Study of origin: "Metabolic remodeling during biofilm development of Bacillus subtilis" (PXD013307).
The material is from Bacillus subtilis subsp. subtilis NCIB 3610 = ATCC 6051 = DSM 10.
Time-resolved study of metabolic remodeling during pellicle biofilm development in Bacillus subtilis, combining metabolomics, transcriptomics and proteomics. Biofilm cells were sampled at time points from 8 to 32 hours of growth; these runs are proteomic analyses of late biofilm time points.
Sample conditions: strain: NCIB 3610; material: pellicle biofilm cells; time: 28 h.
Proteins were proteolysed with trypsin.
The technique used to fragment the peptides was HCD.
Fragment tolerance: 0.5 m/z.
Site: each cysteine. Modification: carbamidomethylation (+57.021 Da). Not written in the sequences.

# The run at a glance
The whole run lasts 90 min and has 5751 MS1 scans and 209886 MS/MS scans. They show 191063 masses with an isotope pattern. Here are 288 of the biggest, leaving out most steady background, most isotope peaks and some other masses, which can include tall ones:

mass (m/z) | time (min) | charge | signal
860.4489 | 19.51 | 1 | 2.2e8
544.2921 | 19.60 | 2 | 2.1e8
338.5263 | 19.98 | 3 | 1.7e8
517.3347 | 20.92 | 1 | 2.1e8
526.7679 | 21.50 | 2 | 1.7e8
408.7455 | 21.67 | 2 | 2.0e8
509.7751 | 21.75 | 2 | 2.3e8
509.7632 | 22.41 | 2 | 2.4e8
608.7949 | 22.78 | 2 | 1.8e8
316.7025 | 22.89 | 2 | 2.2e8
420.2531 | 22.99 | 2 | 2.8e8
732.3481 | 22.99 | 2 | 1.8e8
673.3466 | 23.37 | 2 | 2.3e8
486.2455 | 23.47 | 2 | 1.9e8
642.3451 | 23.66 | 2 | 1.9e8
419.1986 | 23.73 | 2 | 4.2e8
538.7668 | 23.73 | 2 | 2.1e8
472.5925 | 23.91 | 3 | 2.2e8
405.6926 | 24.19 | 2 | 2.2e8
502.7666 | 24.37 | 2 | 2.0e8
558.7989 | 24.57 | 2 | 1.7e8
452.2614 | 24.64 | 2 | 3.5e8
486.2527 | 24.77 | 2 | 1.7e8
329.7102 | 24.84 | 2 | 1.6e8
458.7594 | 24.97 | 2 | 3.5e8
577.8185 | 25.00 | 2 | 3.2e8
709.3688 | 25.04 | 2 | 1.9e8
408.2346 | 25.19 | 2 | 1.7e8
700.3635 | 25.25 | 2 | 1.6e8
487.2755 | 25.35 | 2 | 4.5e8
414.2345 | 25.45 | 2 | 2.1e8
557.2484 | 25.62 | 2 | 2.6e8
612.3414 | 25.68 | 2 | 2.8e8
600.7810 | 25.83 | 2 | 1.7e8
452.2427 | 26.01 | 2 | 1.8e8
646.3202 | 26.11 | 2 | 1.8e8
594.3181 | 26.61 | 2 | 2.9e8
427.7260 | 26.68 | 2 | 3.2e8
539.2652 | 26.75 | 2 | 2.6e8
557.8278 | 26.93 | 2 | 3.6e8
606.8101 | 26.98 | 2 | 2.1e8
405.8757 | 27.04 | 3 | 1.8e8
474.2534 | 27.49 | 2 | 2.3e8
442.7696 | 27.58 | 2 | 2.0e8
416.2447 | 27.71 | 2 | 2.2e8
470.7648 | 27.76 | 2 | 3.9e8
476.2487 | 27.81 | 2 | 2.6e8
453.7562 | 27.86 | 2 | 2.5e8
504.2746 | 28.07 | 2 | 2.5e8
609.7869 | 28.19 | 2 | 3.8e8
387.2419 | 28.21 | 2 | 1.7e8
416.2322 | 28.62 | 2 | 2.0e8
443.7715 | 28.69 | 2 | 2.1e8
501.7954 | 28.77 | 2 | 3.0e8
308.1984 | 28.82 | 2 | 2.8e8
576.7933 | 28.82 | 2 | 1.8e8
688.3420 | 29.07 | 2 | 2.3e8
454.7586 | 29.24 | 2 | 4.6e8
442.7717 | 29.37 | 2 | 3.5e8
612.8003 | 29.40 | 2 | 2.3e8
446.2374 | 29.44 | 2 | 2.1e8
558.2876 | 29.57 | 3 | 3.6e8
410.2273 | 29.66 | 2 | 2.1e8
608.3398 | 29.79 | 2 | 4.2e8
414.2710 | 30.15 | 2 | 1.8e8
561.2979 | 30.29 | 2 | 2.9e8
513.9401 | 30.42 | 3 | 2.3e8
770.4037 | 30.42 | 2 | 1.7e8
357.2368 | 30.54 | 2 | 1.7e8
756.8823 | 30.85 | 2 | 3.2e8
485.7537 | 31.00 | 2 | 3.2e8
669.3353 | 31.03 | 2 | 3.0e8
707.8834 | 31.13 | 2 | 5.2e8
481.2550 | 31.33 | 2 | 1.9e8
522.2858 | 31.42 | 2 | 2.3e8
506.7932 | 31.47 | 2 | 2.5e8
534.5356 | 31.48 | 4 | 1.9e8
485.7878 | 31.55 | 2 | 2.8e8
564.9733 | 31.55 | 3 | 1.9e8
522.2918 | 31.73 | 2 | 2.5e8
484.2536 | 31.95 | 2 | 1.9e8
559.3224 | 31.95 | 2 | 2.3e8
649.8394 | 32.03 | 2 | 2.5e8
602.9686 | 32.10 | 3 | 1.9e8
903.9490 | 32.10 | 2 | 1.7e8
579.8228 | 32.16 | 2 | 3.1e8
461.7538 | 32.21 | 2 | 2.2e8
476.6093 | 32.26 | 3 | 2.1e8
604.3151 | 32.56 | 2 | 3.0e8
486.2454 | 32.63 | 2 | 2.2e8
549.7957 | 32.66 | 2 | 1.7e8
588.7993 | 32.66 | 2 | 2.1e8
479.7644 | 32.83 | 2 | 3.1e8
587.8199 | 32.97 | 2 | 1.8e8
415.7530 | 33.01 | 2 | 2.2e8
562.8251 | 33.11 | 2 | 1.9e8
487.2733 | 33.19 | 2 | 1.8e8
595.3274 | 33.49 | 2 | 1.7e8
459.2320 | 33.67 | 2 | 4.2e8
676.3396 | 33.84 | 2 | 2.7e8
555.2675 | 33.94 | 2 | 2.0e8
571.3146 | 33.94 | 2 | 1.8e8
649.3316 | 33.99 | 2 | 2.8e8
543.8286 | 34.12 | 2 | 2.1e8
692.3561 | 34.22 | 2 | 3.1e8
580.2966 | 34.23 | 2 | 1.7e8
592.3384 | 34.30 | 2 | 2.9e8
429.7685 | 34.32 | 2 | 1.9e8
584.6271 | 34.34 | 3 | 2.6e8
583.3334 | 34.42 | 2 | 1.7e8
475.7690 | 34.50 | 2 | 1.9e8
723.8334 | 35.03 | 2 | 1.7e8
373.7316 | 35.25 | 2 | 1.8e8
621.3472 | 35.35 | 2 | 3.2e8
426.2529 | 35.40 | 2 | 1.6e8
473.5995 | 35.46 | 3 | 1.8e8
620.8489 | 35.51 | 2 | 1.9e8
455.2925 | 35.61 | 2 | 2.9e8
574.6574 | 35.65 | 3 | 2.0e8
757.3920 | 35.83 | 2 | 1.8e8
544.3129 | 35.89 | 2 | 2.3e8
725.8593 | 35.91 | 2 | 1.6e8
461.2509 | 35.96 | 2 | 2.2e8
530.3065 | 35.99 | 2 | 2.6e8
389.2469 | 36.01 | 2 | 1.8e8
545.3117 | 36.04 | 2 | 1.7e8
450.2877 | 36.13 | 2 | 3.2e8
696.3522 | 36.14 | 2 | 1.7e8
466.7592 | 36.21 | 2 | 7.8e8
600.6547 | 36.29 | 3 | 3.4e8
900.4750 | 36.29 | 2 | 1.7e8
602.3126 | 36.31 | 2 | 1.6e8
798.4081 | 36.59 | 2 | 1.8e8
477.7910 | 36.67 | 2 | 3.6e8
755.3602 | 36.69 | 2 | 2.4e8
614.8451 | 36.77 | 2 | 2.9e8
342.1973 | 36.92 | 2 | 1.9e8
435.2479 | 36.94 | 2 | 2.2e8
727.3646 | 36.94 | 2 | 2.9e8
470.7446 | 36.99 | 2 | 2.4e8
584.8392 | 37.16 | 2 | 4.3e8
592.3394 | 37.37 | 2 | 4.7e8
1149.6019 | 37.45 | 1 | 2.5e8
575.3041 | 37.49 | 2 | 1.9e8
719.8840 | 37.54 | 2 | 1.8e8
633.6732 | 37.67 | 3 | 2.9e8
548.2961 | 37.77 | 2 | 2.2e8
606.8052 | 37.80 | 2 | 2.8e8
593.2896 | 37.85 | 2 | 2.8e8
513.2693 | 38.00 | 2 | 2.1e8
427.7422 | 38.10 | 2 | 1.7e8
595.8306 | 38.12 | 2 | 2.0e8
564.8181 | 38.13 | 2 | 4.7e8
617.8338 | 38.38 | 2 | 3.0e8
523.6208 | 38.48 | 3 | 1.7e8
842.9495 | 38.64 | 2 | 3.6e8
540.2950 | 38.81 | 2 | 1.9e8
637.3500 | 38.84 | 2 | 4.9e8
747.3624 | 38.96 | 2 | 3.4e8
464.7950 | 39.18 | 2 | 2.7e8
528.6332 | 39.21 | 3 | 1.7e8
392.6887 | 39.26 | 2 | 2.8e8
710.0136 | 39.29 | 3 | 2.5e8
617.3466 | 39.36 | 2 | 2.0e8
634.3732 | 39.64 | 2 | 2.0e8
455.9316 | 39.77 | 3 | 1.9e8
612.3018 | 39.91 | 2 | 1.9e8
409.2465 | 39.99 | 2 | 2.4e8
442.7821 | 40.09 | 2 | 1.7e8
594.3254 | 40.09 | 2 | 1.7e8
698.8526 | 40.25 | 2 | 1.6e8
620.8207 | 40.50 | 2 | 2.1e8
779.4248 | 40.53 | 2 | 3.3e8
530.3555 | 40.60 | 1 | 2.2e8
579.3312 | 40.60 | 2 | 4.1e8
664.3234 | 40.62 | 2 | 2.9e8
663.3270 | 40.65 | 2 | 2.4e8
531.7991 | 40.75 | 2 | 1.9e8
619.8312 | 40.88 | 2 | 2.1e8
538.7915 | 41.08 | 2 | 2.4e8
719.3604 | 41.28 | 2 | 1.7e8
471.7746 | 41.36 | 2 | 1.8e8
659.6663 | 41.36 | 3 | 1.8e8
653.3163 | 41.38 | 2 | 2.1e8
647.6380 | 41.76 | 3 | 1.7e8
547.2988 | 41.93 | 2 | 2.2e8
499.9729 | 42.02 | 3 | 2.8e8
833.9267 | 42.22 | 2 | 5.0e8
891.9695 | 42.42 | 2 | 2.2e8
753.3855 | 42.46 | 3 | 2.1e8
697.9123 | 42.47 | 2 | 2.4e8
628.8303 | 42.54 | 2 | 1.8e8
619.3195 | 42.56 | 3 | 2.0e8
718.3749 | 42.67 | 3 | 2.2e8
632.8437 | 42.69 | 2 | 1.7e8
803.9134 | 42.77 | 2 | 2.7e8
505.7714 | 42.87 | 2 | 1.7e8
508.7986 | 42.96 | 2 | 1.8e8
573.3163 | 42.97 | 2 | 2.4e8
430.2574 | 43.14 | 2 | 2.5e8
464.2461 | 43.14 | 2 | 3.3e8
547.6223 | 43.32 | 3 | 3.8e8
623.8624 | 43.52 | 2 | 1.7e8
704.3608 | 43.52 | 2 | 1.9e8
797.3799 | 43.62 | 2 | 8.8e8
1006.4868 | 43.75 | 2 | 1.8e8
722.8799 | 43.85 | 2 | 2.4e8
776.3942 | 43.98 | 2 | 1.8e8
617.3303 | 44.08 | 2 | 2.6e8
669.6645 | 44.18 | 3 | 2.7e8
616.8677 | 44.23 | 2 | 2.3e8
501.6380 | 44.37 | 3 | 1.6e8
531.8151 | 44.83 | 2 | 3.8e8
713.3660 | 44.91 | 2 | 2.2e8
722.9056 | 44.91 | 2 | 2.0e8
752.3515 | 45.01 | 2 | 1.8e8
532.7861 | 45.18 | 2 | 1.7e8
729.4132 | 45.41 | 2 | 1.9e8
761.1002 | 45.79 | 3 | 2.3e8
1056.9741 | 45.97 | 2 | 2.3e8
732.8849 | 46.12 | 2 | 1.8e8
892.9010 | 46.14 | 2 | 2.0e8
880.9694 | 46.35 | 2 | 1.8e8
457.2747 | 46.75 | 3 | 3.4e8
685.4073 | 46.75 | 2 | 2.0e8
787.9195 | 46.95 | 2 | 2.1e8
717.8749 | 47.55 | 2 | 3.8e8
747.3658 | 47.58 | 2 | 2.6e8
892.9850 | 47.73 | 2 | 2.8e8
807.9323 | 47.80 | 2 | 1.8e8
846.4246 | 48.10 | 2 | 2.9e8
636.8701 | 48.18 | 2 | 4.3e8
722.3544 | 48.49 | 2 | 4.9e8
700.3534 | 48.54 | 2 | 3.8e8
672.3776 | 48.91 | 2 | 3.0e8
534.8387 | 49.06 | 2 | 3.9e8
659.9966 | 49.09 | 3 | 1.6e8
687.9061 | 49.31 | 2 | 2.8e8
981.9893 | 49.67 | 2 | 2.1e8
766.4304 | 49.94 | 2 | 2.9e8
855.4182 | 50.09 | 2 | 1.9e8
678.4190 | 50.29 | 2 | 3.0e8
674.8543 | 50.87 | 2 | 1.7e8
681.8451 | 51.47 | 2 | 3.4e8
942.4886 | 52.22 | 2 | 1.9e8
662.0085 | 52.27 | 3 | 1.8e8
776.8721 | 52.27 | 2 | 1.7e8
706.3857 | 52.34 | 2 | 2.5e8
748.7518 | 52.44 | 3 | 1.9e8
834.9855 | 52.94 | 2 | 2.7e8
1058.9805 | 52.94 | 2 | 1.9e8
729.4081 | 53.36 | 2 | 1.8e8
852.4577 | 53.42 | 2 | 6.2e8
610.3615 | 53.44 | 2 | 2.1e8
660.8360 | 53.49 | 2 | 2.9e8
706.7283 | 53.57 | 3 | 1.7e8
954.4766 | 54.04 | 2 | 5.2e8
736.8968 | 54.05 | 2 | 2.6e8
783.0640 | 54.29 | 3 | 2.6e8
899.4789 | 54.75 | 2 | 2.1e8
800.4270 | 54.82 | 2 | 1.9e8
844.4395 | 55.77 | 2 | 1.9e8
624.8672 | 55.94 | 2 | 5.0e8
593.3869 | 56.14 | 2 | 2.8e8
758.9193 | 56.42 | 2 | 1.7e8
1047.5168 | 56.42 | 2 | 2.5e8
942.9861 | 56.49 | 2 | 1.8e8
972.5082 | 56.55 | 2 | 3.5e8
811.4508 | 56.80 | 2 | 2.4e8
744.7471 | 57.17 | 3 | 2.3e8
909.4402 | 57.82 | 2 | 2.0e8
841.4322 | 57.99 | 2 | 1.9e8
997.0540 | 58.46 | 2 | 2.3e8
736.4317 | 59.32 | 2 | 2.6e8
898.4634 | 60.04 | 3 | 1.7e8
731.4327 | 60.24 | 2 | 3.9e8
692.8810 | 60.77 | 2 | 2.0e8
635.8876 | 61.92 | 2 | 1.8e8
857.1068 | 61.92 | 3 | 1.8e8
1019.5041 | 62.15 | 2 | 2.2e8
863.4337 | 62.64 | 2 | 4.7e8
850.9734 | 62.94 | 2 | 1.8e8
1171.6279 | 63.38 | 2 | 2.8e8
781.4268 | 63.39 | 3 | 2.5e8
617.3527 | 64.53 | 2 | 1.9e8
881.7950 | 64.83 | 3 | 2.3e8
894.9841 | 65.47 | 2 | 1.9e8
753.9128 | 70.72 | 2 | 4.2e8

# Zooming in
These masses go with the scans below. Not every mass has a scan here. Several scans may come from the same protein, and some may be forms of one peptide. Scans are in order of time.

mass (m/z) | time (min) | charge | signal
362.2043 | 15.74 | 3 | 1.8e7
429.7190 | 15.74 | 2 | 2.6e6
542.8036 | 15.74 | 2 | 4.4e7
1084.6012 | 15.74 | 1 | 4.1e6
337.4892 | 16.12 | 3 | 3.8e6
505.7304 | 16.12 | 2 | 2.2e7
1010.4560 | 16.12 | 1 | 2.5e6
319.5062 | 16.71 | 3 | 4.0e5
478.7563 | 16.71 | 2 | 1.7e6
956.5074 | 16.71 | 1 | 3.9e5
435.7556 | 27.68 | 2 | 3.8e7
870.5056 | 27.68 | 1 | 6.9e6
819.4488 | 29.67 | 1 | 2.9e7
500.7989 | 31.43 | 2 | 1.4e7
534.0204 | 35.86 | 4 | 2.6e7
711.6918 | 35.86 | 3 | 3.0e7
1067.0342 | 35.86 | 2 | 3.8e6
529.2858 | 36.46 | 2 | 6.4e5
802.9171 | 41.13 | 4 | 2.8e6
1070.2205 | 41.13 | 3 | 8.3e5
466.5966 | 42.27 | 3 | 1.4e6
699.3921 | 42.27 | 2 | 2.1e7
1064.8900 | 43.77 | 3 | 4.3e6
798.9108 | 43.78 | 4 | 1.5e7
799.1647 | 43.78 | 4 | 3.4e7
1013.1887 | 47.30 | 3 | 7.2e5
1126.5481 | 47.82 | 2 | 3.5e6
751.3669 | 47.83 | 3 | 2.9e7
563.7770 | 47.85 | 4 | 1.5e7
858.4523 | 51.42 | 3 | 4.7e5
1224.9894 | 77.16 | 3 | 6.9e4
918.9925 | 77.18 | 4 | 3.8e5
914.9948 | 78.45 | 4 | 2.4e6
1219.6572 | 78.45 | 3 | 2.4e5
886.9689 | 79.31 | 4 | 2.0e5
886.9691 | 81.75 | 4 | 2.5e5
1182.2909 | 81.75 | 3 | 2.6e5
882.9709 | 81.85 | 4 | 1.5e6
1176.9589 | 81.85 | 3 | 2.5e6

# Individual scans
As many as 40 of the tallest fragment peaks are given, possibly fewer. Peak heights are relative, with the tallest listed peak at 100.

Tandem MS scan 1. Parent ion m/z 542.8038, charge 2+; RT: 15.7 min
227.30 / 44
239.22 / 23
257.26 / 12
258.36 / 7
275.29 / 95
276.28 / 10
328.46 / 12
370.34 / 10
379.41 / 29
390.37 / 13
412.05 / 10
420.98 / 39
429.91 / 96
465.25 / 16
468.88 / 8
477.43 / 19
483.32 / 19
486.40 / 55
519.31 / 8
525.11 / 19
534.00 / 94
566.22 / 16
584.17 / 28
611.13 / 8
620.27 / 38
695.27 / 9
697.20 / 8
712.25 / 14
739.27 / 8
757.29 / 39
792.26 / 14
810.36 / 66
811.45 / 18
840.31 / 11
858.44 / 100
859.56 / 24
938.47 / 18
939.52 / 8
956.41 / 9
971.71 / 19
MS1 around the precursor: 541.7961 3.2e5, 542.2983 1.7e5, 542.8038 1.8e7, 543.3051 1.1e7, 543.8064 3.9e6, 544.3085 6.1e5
Ranking:
- ILTHTEDKK, 0.99
What each peak is:
- b2, 227.30
- y2-H2O, 257.26
- y2, 275.29
- y6-H2O 2+, 370.34
- y6 2+, 379.41
- y3, 390.37
- y7 2+, 429.91
- b4, 465.25
- y8-H2O 2+, 477.43
- y8 2+, 486.40
- y4, 519.31
- parent-H2O 2+, 534.00
- b5, 566.22
- y5, 620.27
- b6, 695.27
- y6-H2O, 739.27
- y6, 757.29
- b7-H2O, 792.26
- b7, 810.36
- b7 isotope, 811.45
- y7-H2O, 840.31
- y7, 858.44
- y7 isotope, 859.56
- b8, 938.47
- b8 isotope, 939.52
- y8, 971.71

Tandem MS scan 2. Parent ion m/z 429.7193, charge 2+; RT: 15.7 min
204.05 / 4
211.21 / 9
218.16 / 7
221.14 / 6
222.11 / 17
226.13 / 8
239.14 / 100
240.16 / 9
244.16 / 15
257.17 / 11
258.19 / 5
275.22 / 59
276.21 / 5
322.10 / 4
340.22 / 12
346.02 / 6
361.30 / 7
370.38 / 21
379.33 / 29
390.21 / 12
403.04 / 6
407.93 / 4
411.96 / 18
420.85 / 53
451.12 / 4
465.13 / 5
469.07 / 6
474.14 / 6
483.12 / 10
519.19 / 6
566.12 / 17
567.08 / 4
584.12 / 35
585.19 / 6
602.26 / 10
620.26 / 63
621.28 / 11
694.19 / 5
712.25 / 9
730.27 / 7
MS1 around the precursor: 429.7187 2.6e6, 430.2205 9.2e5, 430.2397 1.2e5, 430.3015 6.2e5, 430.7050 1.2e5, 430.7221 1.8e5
Relative to scan 1, this peptide measures about 226.17 Da lighter. The two peak together, so the shorter may have broken off the longer in the ion source. Recurring here: scan 1's y2, y3, y4, y5 and y6 2+. Shifted by that mass: that scan's b4 to 239.14 (b2 here), b5 to 340.22 (b3 here), b6 to 469.07 (b4 here), b7 to 584.12 (b5 here), b8 to 712.25 (b6 here).
Ranking:
- THTEDKK, 0.99
What each peak is:
- a2, 211.21
- b2-H2O, 221.14
- b2-NH3, 222.11
- b2, 239.14
- y2-H2O, 257.17
- y2, 275.22
- b3-H2O, 322.10
- b3, 340.22
- y6 2+, 379.33
- y3, 390.21
- parent-H2O 2+, 420.85
- b4-H2O, 451.12
- b4, 469.07
- y4, 519.19
- b5-H2O, 566.12
- b5-H2O isotope, 567.08
- b5, 584.12
- b5 isotope, 585.19
- y5-H2O, 602.26
- y5, 620.26
- y5 isotope, 621.28
- b6, 712.25

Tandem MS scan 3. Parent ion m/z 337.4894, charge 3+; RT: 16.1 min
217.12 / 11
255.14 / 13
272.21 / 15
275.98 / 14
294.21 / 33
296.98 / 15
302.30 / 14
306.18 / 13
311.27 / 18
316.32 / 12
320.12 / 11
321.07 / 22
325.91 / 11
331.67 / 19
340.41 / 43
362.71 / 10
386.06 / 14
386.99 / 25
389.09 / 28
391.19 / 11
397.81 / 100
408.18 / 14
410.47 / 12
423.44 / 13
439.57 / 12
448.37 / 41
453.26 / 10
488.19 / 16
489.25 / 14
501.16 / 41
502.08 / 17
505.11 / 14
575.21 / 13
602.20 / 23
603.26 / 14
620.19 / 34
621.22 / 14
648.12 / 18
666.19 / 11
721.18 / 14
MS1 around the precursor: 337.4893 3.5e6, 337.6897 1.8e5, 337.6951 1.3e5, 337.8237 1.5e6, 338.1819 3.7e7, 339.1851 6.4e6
Ranking:
- DTDRDNFK, 0.99
What each peak is:
- b2, 217.12
- y2, 294.21
- b5 2+, 302.30
- y5 2+, 340.41
- y3-NH3, 391.19
- y6 2+, 397.81
- y3, 408.18
- y7 2+, 448.37
- b4, 488.19

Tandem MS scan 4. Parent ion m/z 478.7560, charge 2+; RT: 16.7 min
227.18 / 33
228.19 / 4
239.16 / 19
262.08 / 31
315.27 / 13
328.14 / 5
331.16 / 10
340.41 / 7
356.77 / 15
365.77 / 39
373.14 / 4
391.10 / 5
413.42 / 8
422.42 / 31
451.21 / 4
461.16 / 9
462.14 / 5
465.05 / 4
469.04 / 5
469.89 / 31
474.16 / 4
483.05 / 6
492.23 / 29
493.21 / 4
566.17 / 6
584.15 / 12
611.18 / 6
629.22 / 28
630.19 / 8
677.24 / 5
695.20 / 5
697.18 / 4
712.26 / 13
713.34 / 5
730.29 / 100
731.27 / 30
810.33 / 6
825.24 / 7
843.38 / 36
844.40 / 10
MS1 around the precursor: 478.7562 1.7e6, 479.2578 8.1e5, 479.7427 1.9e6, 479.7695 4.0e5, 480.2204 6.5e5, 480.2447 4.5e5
Compared with scan 1, the neutral mass is about 128.10 Da lighter. Shared peaks include scan 1's b2, b5, b6 and b7. Moved by the same mass, divided by the ion's charge: that scan's y3 to 262.08 (y2 here), y4 to 391.10 (y3 here), y5 to 492.23 (y4 here), y6 to 629.22 (y5 here), y6 2+ to 315.27 (y5 2+ here).
Ranking:
- ILTHTEDK, 0.99
What each peak is:
- b2, 227.18
- y2, 262.08
- y5 2+, 315.27
- b3, 328.14
- y6-H2O 2+, 356.77
- y6 2+, 365.77
- y3-H2O, 373.14
- y3, 391.10
- y7-H2O 2+, 413.42
- y7 2+, 422.42
- parent-H2O 2+, 469.89
- y4-H2O, 474.16
- y4, 492.23
- y4 isotope, 493.21
- b5, 566.17
- y5-H2O, 611.18
- y5, 629.22
- y5 isotope, 630.19
- b6-H2O, 677.24
- b6, 695.20
- y6-H2O, 712.26
- y6, 730.29
- y6 isotope, 731.27
- b7, 810.33
- y7, 843.38
- y7 isotope, 844.40

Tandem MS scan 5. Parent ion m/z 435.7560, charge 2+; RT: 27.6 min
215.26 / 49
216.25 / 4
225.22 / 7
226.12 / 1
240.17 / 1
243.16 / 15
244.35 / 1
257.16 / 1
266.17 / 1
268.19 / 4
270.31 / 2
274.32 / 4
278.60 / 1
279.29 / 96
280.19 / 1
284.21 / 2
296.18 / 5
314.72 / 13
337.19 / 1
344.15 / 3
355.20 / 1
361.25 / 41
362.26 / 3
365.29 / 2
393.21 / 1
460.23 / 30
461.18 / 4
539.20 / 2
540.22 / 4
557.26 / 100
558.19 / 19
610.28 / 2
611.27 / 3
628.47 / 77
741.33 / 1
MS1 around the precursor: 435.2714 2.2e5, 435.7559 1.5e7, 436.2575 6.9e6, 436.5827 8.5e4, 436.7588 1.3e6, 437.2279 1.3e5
Ranking:
- EIAPVSVR, 0.99
What each peak is:
- a2, 215.26
- b2-H2O, 225.22
- b2, 243.16
- y2, 274.32
- y5 2+, 279.29
- b3-H2O, 296.18
- y6 2+, 314.72
- y3-NH3, 344.15
- y3, 361.25
- y3 isotope, 362.26
- y4, 460.23
- y4 isotope, 461.18
- y5-NH3, 540.22
- y5, 557.26
- y5 isotope, 558.19
- y6-NH3, 611.27
- y6, 628.47

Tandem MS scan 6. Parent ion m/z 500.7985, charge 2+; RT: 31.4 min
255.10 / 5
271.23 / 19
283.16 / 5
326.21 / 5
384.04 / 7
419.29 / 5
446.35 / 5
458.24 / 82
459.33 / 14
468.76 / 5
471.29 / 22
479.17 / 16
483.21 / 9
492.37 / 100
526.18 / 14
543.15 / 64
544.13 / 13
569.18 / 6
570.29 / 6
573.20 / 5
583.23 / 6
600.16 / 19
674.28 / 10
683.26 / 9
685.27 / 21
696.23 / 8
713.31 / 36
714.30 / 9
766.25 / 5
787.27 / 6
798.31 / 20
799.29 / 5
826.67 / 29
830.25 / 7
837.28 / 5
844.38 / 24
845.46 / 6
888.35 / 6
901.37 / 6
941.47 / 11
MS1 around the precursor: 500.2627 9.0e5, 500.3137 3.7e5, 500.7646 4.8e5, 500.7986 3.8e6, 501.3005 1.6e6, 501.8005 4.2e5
Ranking:
- RGITDGLLR, 0.99
What each peak is:
- y4, 458.24
- y4 isotope, 459.33
- b5-NH3, 526.18
- b5, 543.15
- b5 isotope, 544.13
- y5, 573.20
- b6-NH3, 583.23
- b6, 600.16
- y6, 674.28
- a7, 685.27
- b7-NH3, 696.23
- b7, 713.31
- b7 isotope, 714.30
- y7, 787.27
- y8, 844.38
- y8 isotope, 845.46

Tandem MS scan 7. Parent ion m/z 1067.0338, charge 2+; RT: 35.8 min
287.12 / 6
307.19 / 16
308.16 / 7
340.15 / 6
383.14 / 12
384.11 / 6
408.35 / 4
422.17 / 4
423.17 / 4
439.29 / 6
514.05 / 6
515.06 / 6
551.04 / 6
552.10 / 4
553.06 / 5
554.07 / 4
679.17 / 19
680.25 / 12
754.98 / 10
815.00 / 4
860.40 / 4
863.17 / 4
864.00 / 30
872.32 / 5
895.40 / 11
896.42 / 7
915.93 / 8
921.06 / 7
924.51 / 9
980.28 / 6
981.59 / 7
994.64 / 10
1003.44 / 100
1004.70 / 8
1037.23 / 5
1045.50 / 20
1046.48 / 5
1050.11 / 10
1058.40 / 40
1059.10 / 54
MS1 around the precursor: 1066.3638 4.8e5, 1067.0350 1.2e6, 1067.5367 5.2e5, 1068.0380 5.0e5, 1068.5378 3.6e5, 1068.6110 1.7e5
Ranking:
- TGQPLEVIERDTDRDNFK, 0.90
What each peak is:
- b3, 287.12
- y3, 408.35
- y5, 679.17
- y7, 895.40
- y7 isotope, 896.42
- parent-H2O 2+, 1058.40

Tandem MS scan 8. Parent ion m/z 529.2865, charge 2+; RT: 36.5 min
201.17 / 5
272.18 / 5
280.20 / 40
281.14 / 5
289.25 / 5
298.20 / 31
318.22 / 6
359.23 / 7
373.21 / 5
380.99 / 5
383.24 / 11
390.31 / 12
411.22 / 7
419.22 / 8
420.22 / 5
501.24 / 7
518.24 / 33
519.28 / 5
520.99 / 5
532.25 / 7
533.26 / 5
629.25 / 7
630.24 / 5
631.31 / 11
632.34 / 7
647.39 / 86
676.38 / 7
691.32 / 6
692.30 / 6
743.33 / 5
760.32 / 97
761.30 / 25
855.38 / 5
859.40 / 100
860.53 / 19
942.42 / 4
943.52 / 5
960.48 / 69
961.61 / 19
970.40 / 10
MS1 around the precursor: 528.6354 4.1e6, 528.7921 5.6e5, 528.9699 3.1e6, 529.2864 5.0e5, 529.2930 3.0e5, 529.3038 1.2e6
Ranking:
- PTVIEQTNR, 0.99
What each peak is:
- y2-NH3, 272.18
- b3-H2O, 280.20
- y2, 289.25
- b3, 298.20
- y3-NH3, 373.21
- a4, 383.24
- y3, 390.31
- b4, 411.22
- y4-NH3, 501.24
- y4, 518.24
- y4 isotope, 519.28
- y5-H2O, 629.25
- y5, 647.39
- y6-NH3, 743.33
- y6, 760.32
- y6 isotope, 761.30
- y7, 859.40
- y7 isotope, 860.53
- y8-H2O, 942.42
- y8-NH3, 943.52
- y8, 960.48
- y8 isotope, 961.61

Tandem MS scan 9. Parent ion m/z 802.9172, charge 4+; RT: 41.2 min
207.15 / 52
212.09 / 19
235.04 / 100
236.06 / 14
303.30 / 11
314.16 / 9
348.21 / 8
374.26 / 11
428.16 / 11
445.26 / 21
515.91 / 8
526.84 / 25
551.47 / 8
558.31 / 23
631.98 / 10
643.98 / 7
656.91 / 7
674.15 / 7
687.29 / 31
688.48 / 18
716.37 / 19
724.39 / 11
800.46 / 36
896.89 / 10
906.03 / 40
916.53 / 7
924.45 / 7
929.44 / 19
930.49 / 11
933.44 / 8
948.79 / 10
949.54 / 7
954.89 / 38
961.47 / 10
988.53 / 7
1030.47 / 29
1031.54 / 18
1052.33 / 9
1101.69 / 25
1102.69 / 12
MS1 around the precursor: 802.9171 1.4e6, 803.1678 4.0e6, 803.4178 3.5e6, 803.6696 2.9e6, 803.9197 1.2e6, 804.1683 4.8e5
Ranking:
- YALPNSEVM[Oxidation]IHQPLGGAQGQATEIEIAAKR, 0.90
What each peak is:
- a2, 207.15
- b2, 235.04
- y2, 303.30
- b3, 348.21
- y3, 374.26
- y4-NH3 or b4-NH3, 428.16
- y4 or b4, 445.26
- y9 2+, 515.91
- y10 2+, 551.47
- y5, 558.31
- y12 2+, 643.98
- y6, 687.29
- y7, 800.46
- y8, 929.44
- y8 isotope, 930.49
- y27 3+, 954.89
- y9, 1030.47
- y9 isotope, 1031.54
- y10, 1101.69
- y10 isotope, 1102.69

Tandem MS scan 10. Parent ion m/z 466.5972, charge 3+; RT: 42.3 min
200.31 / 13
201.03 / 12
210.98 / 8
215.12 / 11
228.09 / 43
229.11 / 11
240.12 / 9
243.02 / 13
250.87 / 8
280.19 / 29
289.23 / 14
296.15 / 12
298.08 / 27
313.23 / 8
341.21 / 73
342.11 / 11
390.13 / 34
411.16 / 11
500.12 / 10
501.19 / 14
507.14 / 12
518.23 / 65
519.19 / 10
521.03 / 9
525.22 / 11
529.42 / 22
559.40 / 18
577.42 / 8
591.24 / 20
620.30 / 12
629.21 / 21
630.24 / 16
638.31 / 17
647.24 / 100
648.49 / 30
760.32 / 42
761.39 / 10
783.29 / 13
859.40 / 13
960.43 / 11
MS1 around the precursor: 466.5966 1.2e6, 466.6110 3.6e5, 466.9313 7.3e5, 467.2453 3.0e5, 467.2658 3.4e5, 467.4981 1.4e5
Relative to scan 8, this peptide measures about 340.21 Da heavier. Recurring here: that scan's y2, y3, y4, y5, y6, y7 and y8. Moved by the same mass: scan 8's b3 to 638.31 (b6 here).
Ranking:
- NLIPTVIEQTNR, 0.99
What each peak is:
- b2, 228.09
- y2, 289.23
- a3, 313.23
- b3, 341.21
- y3, 390.13
- y4-NH3, 501.19
- y4, 518.23
- y4 isotope, 519.19
- y9 2+, 529.42
- b6-H2O, 620.30
- y5-H2O, 629.21
- b6, 638.31
- y5, 647.24
- y6, 760.32
- y6 isotope, 761.39
- y7, 859.40
- y8, 960.43

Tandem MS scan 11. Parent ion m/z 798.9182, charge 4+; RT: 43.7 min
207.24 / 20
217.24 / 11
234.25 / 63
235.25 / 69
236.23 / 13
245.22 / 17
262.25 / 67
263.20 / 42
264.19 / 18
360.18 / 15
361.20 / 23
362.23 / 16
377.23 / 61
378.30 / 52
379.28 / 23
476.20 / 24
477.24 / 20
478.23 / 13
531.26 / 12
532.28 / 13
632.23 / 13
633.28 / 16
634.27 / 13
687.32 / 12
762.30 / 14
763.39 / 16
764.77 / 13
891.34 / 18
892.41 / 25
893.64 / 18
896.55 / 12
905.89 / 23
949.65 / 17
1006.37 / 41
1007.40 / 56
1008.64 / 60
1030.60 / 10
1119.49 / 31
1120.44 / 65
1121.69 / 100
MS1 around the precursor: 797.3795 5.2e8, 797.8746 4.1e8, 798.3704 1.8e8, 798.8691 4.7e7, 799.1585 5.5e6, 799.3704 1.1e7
Compared with scan 9, the neutral mass is about 16.00 Da lighter. Recurring here: scan 9's b2, y6 and y9.
Ranking:
- YALPNSEVMIHQPLGGAQGQATEIEIAAKR, 0.60
- other, 0.40
What each peak is:
- a2, 207.24
- b2-H2O, 217.24
- b2, 235.25
- a5, 531.26
- y6, 687.32
- y18-H2O 2+, 896.55
- y18 2+, 905.89
- y9, 1030.60

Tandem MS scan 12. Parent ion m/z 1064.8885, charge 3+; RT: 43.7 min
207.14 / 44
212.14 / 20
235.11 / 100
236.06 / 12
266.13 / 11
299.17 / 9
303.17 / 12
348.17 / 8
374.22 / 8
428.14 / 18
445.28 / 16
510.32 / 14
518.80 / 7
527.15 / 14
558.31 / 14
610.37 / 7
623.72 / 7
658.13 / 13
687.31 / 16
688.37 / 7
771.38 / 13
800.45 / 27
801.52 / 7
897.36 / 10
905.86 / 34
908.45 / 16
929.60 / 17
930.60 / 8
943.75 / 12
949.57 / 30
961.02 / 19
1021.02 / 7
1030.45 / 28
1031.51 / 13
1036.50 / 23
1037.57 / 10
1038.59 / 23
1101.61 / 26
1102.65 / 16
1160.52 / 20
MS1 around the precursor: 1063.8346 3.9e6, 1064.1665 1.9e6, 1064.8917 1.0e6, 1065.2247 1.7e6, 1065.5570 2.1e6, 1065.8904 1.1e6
Against scan 9, this peptide measures about 16.00 Da lighter. The peaks in common include scan 9's y2, y3, y5, y6, y7, y8, y9 and y10. Shifted by that mass, divided by the ion's charge: scan 9's y27 3+ to 949.57.
Ranking:
- YALPNSEVMIHQPLGGAQGQATEIEIAAKR, 0.90
What each peak is:
- a2, 207.14
- b2, 235.11
- y2, 303.17
- b3, 348.17
- y3, 374.22
- y4-NH3 or b4-NH3, 428.14
- y4, 445.28
- y5, 558.31
- y6, 687.31
- y6 isotope, 688.37
- y7, 800.45
- y7 isotope, 801.52
- y18 2+, 905.86
- y8, 929.60
- y8 isotope, 930.60
- y27 3+, 949.57
- y9, 1030.45
- y9 isotope, 1031.51
- y10, 1101.61
- y10 isotope, 1102.65
- y22 2+, 1160.52

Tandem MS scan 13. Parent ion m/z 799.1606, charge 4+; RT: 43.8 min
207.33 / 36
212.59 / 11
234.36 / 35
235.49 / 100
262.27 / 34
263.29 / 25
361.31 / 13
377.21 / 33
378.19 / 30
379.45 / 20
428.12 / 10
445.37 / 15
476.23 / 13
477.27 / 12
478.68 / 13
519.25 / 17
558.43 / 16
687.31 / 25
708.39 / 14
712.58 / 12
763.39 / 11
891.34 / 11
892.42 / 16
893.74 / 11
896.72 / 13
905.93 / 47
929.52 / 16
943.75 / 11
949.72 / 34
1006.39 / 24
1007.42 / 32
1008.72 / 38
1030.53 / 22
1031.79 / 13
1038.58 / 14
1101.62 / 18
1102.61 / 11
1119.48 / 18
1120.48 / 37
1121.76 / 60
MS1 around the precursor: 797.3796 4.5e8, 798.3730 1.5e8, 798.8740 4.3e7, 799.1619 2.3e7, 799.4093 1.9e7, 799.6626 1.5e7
Ranking:
- YALPNSEVMIHQPLGGAQ[Deamidated]GQATEIEIAAKR, 0.45
- YALPNSEVMIHQPLGGAQGQ[Deamidated]ATEIEIAAKR, 0.35
- other, 0.20
Too few site-determining ions to place the modification firmly.
What each peak is under the best match:
- a2, 207.33
- y4 or b4, 445.37
- y5, 558.43
- y6, 687.31
- y13 2+, 708.39
- y15-H2O 2+, 763.39
- y18 2+, 905.93
- y8, 929.52
- y27 3+, 949.72
- b29 3+, 1007.42
- y9, 1030.53
- y10, 1101.62
- y10 isotope, 1102.61

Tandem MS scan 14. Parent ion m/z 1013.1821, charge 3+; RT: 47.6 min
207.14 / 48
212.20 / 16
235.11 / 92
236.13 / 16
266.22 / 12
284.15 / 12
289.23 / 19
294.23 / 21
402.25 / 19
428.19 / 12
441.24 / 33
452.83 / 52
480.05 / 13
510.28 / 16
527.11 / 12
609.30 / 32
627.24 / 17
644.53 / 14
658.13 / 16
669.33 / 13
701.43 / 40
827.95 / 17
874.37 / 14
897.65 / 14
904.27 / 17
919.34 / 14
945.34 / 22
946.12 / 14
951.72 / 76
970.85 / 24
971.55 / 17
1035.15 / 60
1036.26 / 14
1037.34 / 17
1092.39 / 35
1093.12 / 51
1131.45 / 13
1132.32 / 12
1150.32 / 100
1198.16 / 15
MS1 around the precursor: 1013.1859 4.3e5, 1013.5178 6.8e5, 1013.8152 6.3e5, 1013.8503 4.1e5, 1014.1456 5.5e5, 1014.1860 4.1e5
Compared with scan 12, this peptide measures about 155.12 Da lighter. Recurring here: that scan's b2. Shifted by that mass, divided by the ion's charge: that scan's y18 2+ to 827.95 (y17 2+ here), y27 3+ to 897.65 (y26 3+ here).
Ranking:
- YALPNSEVMIHQPLGGAQGQ[Deamidated]ATEIEIAAK, 0.70
- YALPNSEVMIHQPLGGAQ[Deamidated]GQATEIEIAAK, 0.10
- other, 0.20
Too few site-determining ions to place the modification firmly.
What each peak is under the best match:
- a2, 207.14
- b2, 235.11
- y5 2+, 266.22
- y3, 289.23
- y4, 402.25
- y6, 644.53
- y17 2+, 827.95
- b8 or y8, 874.37
- y26 3+, 897.65
- y9 or b18-H2O 2+, 945.34
- y19-H2O 2+, 951.72
- y11, 1131.45

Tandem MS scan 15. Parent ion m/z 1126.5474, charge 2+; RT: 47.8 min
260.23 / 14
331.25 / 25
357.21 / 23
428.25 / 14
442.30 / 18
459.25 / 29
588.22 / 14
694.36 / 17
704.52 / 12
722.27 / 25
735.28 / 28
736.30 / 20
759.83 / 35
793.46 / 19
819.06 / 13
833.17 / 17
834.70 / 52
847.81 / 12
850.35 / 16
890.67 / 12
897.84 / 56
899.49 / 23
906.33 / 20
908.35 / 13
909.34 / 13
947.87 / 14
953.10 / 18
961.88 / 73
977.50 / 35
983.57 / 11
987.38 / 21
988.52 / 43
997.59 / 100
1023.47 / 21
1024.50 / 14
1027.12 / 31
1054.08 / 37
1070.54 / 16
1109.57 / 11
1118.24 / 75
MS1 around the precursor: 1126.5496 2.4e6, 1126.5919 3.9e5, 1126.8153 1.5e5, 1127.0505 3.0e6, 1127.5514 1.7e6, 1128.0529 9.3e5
Ranking:
- LSVGVEHADDLEHDFEQALK, 0.99
What each peak is:
- y2, 260.23
- y3, 331.25
- b4, 357.21
- a5, 428.25
- y4-NH3, 442.30
- y4, 459.25
- y5, 588.22
- a7, 694.36
- b7-H2O, 704.52
- b7, 722.27
- y6, 735.28
- b8, 793.46
- y14 2+, 834.70
- y7, 850.35
- b9, 908.35
- y8, 987.38
- b10, 1023.47
- b10 isotope, 1024.50

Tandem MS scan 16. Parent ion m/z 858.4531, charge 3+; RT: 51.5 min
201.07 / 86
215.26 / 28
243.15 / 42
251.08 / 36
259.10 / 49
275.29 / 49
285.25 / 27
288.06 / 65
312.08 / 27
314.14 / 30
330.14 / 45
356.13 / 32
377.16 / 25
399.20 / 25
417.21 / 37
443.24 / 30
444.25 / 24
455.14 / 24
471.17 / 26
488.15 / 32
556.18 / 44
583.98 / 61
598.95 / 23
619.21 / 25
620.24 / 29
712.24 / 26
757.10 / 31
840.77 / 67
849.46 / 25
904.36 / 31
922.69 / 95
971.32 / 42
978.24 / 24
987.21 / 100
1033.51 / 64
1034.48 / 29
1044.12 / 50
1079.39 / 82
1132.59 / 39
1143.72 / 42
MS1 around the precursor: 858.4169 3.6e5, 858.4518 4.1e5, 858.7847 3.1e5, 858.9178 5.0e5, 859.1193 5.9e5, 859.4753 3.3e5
Ranking:
- SAEEALEYGLIDK[Butyryl]ILTHTEDKK, 0.30
- other, 0.70
What each peak is:
- y2, 275.29
- b3, 288.06
- b4-H2O, 399.20
- b4, 417.21
- b5, 488.15
- y5, 620.24
- b7-H2O, 712.24
- y6, 757.10
- y14 2+, 840.77
- b15-H2O 2+, 849.46
- y15 2+, 922.69
- y8, 971.32
- y16 2+, 987.21
- y18 2+, 1079.39
- y19 2+, 1143.72

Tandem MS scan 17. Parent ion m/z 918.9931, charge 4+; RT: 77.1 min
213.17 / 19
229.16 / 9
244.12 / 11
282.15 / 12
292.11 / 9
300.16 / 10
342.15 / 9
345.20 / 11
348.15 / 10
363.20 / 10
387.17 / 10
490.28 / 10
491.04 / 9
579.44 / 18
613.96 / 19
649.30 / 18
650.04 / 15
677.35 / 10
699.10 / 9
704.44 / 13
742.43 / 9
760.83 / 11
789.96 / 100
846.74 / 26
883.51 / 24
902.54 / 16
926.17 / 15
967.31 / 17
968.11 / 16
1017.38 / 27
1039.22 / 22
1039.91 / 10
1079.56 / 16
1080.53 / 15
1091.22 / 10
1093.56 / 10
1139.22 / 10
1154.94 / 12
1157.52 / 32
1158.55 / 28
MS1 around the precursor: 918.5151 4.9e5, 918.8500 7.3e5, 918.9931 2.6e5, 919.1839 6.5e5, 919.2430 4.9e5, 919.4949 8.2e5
Ranking:
- KLVENVSLPVFAVSLGAVESILSYPATMSHAAM[Oxidation]PK, 0.55
- KLVENVSLPVFAVSLGAVESILSYPATM[Oxidation]SHAAMPK, 0.35
Too few site-determining ions to place the modification firmly.
What each peak is under the best match:
- y2, 244.12
- b6 2+, 342.15
- y11 2+, 579.44
- b11 2+, 613.96
- b12 2+, 649.30
- b13 2+, 699.10
- y13 2+, 704.44
- b14 2+ or a7, 742.43
- y14 2+, 760.83
- b15-H2O 2+, 789.96
- b8, 883.51
- y20 2+, 1039.22
- b10, 1079.56
- y22 2+, 1139.22
- y11, 1157.52
- y11 isotope, 1158.55

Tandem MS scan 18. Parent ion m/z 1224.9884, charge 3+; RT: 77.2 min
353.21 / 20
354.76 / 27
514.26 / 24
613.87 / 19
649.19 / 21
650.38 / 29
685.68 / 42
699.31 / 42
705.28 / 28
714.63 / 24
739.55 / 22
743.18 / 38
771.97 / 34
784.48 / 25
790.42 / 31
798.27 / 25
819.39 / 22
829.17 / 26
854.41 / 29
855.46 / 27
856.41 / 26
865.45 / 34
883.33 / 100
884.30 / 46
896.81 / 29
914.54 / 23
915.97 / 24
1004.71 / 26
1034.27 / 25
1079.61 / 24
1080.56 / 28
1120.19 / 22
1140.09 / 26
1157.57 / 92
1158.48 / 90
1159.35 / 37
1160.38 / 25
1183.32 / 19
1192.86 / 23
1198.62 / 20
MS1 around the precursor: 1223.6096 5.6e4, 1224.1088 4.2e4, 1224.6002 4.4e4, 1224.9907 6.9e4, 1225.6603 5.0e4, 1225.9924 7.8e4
Ranking:
- KLVENVSLPVFAVSLGAVESILSYPATMSHAAM[Oxidation]PK, 0.30
- KLVENVSLPVFAVSLGAVESILSYPATM[Oxidation]SHAAMPK, 0.30
- other, 0.40
Too few site-determining ions to place the modification firmly.
What each peak is under the best match:
- b11 2+, 613.87
- y18 3+, 650.38
- b13 2+, 699.31
- y25 3+ or b8-H2O, 865.45
- b8, 883.33
- b8 isotope, 884.30
- b10, 1079.61
- y11, 1157.57
- a11, 1198.62

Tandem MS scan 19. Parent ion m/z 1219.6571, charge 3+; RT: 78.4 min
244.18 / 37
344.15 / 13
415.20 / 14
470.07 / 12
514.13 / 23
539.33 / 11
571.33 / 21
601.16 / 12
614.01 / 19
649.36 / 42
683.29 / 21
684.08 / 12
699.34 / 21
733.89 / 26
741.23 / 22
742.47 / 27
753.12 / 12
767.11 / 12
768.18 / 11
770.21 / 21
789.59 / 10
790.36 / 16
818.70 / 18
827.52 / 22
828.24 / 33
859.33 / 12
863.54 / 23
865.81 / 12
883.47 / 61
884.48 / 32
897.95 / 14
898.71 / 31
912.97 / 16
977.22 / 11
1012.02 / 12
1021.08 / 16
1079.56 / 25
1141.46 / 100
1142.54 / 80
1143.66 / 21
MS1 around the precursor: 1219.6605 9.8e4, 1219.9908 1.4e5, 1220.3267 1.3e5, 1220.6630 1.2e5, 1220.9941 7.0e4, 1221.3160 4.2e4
Ranking:
- KLVENVSLPVFAVSLGAVESILSYPATMSHAAMPK, 0.90
What each peak is:
- y2, 244.18
- y11 2+, 571.33
- b11 2+, 614.01
- b12 2+, 649.36
- b6, 683.29
- b13 2+, 699.34
- y7, 741.23
- b14 2+ or a7, 742.47
- b16 2+, 827.52
- b8, 883.47
- b8 isotope, 884.48
- b18 2+, 912.97
- b19 2+, 977.22
- b20-NH3 2+ or b20-H2O 2+, 1012.02
- b10, 1079.56
- y11, 1141.46
- y11 isotope, 1142.54

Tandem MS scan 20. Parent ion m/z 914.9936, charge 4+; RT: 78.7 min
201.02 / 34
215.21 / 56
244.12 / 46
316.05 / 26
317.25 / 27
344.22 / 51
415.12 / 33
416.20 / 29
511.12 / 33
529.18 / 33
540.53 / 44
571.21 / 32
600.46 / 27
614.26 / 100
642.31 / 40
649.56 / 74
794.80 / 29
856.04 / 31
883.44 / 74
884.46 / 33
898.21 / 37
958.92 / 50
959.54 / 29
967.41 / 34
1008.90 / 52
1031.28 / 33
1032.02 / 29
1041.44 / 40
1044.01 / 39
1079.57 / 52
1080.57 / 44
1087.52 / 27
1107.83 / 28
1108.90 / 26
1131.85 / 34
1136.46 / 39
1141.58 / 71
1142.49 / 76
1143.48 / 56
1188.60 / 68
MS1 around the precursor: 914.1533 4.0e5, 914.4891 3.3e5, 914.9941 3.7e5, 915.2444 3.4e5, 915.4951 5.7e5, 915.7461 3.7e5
The same neutral mass as scan 19, at another charge and at about the same time. The peaks in common include scan 19's b8, b10, b11 2+, b12 2+, y2, y11 and y11 2+.
Ranking:
- KLVENVSLPVFAVSLGAVESILSYPATMSHAAMPK, 0.90
What each peak is:
- y2, 244.12
- b10 2+, 540.53
- y11 2+, 571.21
- b11 2+, 614.26
- b12 2+, 649.56
- b8, 883.44
- b8 isotope, 884.46
- y18 2+, 967.41
- y20 2+, 1031.28
- b10, 1079.57
- b10 isotope, 1080.57
- y21 2+, 1087.52
- y11, 1141.58

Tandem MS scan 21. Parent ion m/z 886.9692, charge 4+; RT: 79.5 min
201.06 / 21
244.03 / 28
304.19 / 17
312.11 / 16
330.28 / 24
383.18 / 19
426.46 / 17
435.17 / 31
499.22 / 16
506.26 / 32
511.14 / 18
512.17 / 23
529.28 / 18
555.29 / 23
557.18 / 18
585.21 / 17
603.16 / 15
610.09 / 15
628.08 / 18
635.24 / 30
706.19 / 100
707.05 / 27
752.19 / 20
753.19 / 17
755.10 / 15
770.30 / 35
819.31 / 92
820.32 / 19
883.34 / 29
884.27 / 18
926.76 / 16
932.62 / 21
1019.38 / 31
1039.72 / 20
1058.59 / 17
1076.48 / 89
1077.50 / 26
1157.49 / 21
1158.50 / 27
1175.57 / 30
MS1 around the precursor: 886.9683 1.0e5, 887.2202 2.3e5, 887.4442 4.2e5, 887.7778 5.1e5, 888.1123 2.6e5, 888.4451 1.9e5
Ranking:
- LVENVSLPVFAVSLGAVESILSYPATM[Oxidation]SHAAMPK, 0.30
- LVENVSLPVFAVSLGAVESILSYPATMSHAAM[Oxidation]PK, 0.25
- other, 0.45
Too few site-determining ions to place the modification firmly.
What each peak is under the best match:
- y2, 244.03
- y5-H2O, 499.22
- b5, 555.29
- y11, 1157.49

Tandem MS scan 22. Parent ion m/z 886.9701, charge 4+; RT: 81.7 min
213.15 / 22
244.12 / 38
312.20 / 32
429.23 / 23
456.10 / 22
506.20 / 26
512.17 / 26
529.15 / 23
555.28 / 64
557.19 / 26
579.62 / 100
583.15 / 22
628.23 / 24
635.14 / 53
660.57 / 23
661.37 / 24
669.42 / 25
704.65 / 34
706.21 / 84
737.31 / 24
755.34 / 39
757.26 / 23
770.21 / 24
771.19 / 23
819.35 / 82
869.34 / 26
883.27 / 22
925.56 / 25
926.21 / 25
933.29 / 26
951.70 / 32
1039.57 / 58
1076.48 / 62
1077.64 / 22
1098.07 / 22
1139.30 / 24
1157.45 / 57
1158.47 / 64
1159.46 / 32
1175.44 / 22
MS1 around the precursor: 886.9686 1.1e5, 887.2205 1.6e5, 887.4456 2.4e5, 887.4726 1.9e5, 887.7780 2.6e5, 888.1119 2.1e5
Ranking:
- LVENVSLPVFAVSLGAVESILSYPATMSHAAM[Oxidation]PK, 0.70
- LVENVSLPVFAVSLGAVESILSYPATM[Oxidation]SHAAMPK, 0.15
Too few site-determining ions to place the modification firmly.
What each peak is under the best match:
- b2, 213.15
- y2, 244.12
- b4, 456.10
- b5, 555.28
- b7-H2O, 737.31
- b7, 755.34
- y7, 757.26
- y17 2+, 925.56
- y22 2+, 1139.30
- y11, 1157.45

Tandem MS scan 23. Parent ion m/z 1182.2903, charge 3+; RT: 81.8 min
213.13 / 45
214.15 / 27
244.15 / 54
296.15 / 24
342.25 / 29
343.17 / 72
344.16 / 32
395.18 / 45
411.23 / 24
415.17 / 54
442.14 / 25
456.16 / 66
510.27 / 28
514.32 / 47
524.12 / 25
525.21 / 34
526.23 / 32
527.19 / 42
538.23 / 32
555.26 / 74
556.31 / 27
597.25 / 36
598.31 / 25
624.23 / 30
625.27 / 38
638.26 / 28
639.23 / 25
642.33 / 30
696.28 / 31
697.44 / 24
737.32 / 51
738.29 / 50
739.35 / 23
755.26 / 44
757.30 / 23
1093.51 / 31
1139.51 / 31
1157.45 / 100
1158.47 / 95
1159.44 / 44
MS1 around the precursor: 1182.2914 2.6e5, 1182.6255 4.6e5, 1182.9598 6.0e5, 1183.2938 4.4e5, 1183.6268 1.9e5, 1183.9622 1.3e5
Ranking:
- LVENVSLPVFAVSLGAVESILSYPATMSHAAM[Oxidation]PK, 0.80
- LVENVSLPVFAVSLGAVESILSYPATM[Oxidation]SHAAMPK, 0.05
Too few site-determining ions to place the modification firmly.
What each peak is under the best match:
- b2, 213.13
- y2, 244.15
- b3, 342.25
- b4, 456.16
- b5-NH3, 538.23
- b5, 555.26
- b5 isotope, 556.31
- b6-NH3, 625.27
- b6, 642.33
- b7, 755.26
- y7, 757.30
- y22 2+ or y11-H2O, 1139.51
- y11, 1157.45

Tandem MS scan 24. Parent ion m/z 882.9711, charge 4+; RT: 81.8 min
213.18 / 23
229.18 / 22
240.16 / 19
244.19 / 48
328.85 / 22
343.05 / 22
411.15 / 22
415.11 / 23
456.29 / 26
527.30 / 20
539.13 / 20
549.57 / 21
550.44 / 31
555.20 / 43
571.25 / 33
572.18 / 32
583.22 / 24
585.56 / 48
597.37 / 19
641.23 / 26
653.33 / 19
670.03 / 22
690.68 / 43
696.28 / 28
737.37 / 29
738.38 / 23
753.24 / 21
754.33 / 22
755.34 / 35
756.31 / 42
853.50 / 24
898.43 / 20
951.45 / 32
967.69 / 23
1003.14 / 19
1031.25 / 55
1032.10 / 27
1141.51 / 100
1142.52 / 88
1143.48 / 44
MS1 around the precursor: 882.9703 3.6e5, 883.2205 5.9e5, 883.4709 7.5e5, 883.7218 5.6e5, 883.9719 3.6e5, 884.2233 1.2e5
Relative to scan 20, this peptide measures about 128.09 Da lighter. Recurring here: scan 20's y2, y11, y11 2+ and y20 2+. Moved by the same mass: that scan's b8 to 755.34 (b7 here), b10 to 951.45 (b9 here).
Ranking:
- LVENVSLPVFAVSLGAVESILSYPATMSHAAMPK, 0.90
What each peak is:
- b2, 213.18
- y2, 244.19
- b4, 456.29
- a5, 527.30
- b5, 555.20
- y11 2+, 571.25
- y13 2+, 696.28
- b7-H2O, 737.37
- b7, 755.34
- b9, 951.45
- y20 2+, 1031.25
- y11, 1141.51
- y11 isotope, 1142.52

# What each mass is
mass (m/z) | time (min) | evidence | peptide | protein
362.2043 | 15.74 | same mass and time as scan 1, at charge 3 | ILTHTEDKK | clpP
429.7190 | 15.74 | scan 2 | THTEDKK | clpP
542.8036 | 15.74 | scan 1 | ILTHTEDKK | clpP
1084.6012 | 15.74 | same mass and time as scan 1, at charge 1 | ILTHTEDKK | clpP
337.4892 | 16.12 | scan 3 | DTDRDNFK | clpP
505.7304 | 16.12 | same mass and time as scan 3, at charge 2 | DTDRDNFK | clpP
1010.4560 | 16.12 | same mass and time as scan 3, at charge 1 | DTDRDNFK | clpP
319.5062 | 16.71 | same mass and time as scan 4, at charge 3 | ILTHTEDK | clpP
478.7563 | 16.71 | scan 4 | ILTHTEDK | clpP
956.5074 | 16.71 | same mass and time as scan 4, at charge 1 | ILTHTEDK | clpP
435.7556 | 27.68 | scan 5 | EIAPVSVR | metC
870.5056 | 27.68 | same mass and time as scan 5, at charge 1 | EIAPVSVR | metC
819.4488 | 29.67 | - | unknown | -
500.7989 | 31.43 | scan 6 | RGITDGLLR | metC
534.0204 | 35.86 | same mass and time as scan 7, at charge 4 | TGQPLEVIERDTDRDNFK | clpP
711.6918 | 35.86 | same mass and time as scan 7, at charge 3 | TGQPLEVIERDTDRDNFK | clpP
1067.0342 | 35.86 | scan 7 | TGQPLEVIERDTDRDNFK | clpP
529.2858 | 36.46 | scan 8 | PTVIEQTNR | clpP
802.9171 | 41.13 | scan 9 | YALPNSEVM[Oxidation]IHQPLGGAQGQATEIEIAAKR | clpP
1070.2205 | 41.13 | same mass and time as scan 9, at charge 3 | YALPNSEVM[Oxidation]IHQPLGGAQGQATEIEIAAKR | clpP
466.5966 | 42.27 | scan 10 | NLIPTVIEQTNR | clpP
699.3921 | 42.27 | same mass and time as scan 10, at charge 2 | NLIPTVIEQTNR | clpP
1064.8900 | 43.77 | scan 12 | YALPNSEVMIHQPLGGAQGQATEIEIAAKR | clpP
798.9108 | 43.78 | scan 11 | YALPNSEVMIHQPLGGAQGQATEIEIAAKR (uncertain) | clpP, if the peptide is right
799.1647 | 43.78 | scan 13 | YALPNSEVMIHQPLGGAQ[Deamidated]GQATEIEIAAKR (only a guess) | clpP, if the peptide is right
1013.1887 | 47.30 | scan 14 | YALPNSEVMIHQPLGGAQGQ[Deamidated]ATEIEIAAK (uncertain) | clpP, if the peptide is right
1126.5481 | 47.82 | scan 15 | LSVGVEHADDLEHDFEQALK | metC
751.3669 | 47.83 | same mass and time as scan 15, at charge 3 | LSVGVEHADDLEHDFEQALK | metC
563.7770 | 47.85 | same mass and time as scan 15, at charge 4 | LSVGVEHADDLEHDFEQALK | metC
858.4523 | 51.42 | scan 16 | SAEEALEYGLIDK[Butyryl]ILTHTEDKK (only a guess) | clpP, if the peptide is right
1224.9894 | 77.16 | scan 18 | KLVENVSLPVFAVSLGAVESILSYPATMSHAAM[Oxidation]PK (only a guess) | metC, if the peptide is right
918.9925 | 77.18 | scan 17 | KLVENVSLPVFAVSLGAVESILSYPATMSHAAM[Oxidation]PK (site uncertain) | metC
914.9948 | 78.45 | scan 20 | KLVENVSLPVFAVSLGAVESILSYPATMSHAAMPK | metC
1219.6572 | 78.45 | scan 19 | KLVENVSLPVFAVSLGAVESILSYPATMSHAAMPK | metC
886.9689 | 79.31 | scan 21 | LVENVSLPVFAVSLGAVESILSYPATM[Oxidation]SHAAMPK (only a guess) | metC, if the peptide is right
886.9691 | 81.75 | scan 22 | LVENVSLPVFAVSLGAVESILSYPATMSHAAM[Oxidation]PK (site uncertain) | metC
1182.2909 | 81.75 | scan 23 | LVENVSLPVFAVSLGAVESILSYPATMSHAAM[Oxidation]PK (site uncertain) | metC
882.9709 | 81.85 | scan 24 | LVENVSLPVFAVSLGAVESILSYPATMSHAAMPK | metC
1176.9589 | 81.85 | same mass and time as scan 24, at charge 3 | LVENVSLPVFAVSLGAVESILSYPATMSHAAMPK | metC

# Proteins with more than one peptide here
- Scans 1, 2, 3, 4, 7, 8, 9, 10 and 12: 8 peptides of ATP-dependent Clp protease proteolytic subunit (clpP, P80244). These scans cover residues 2-13, 113-142, 158-175 and 189-197 of its 197 residues. Scans 11, 13, 14 and 16 may belong here too.
- Scans 5, 6, 15, 17, 19, 20, 22, 23 and 24: 5 peptides of Cystathionine beta-lyase MetC (metC, O31632). These scans cover residues 314-348 and 354-390 of its 390 residues. Scans 18 and 21 may belong here too.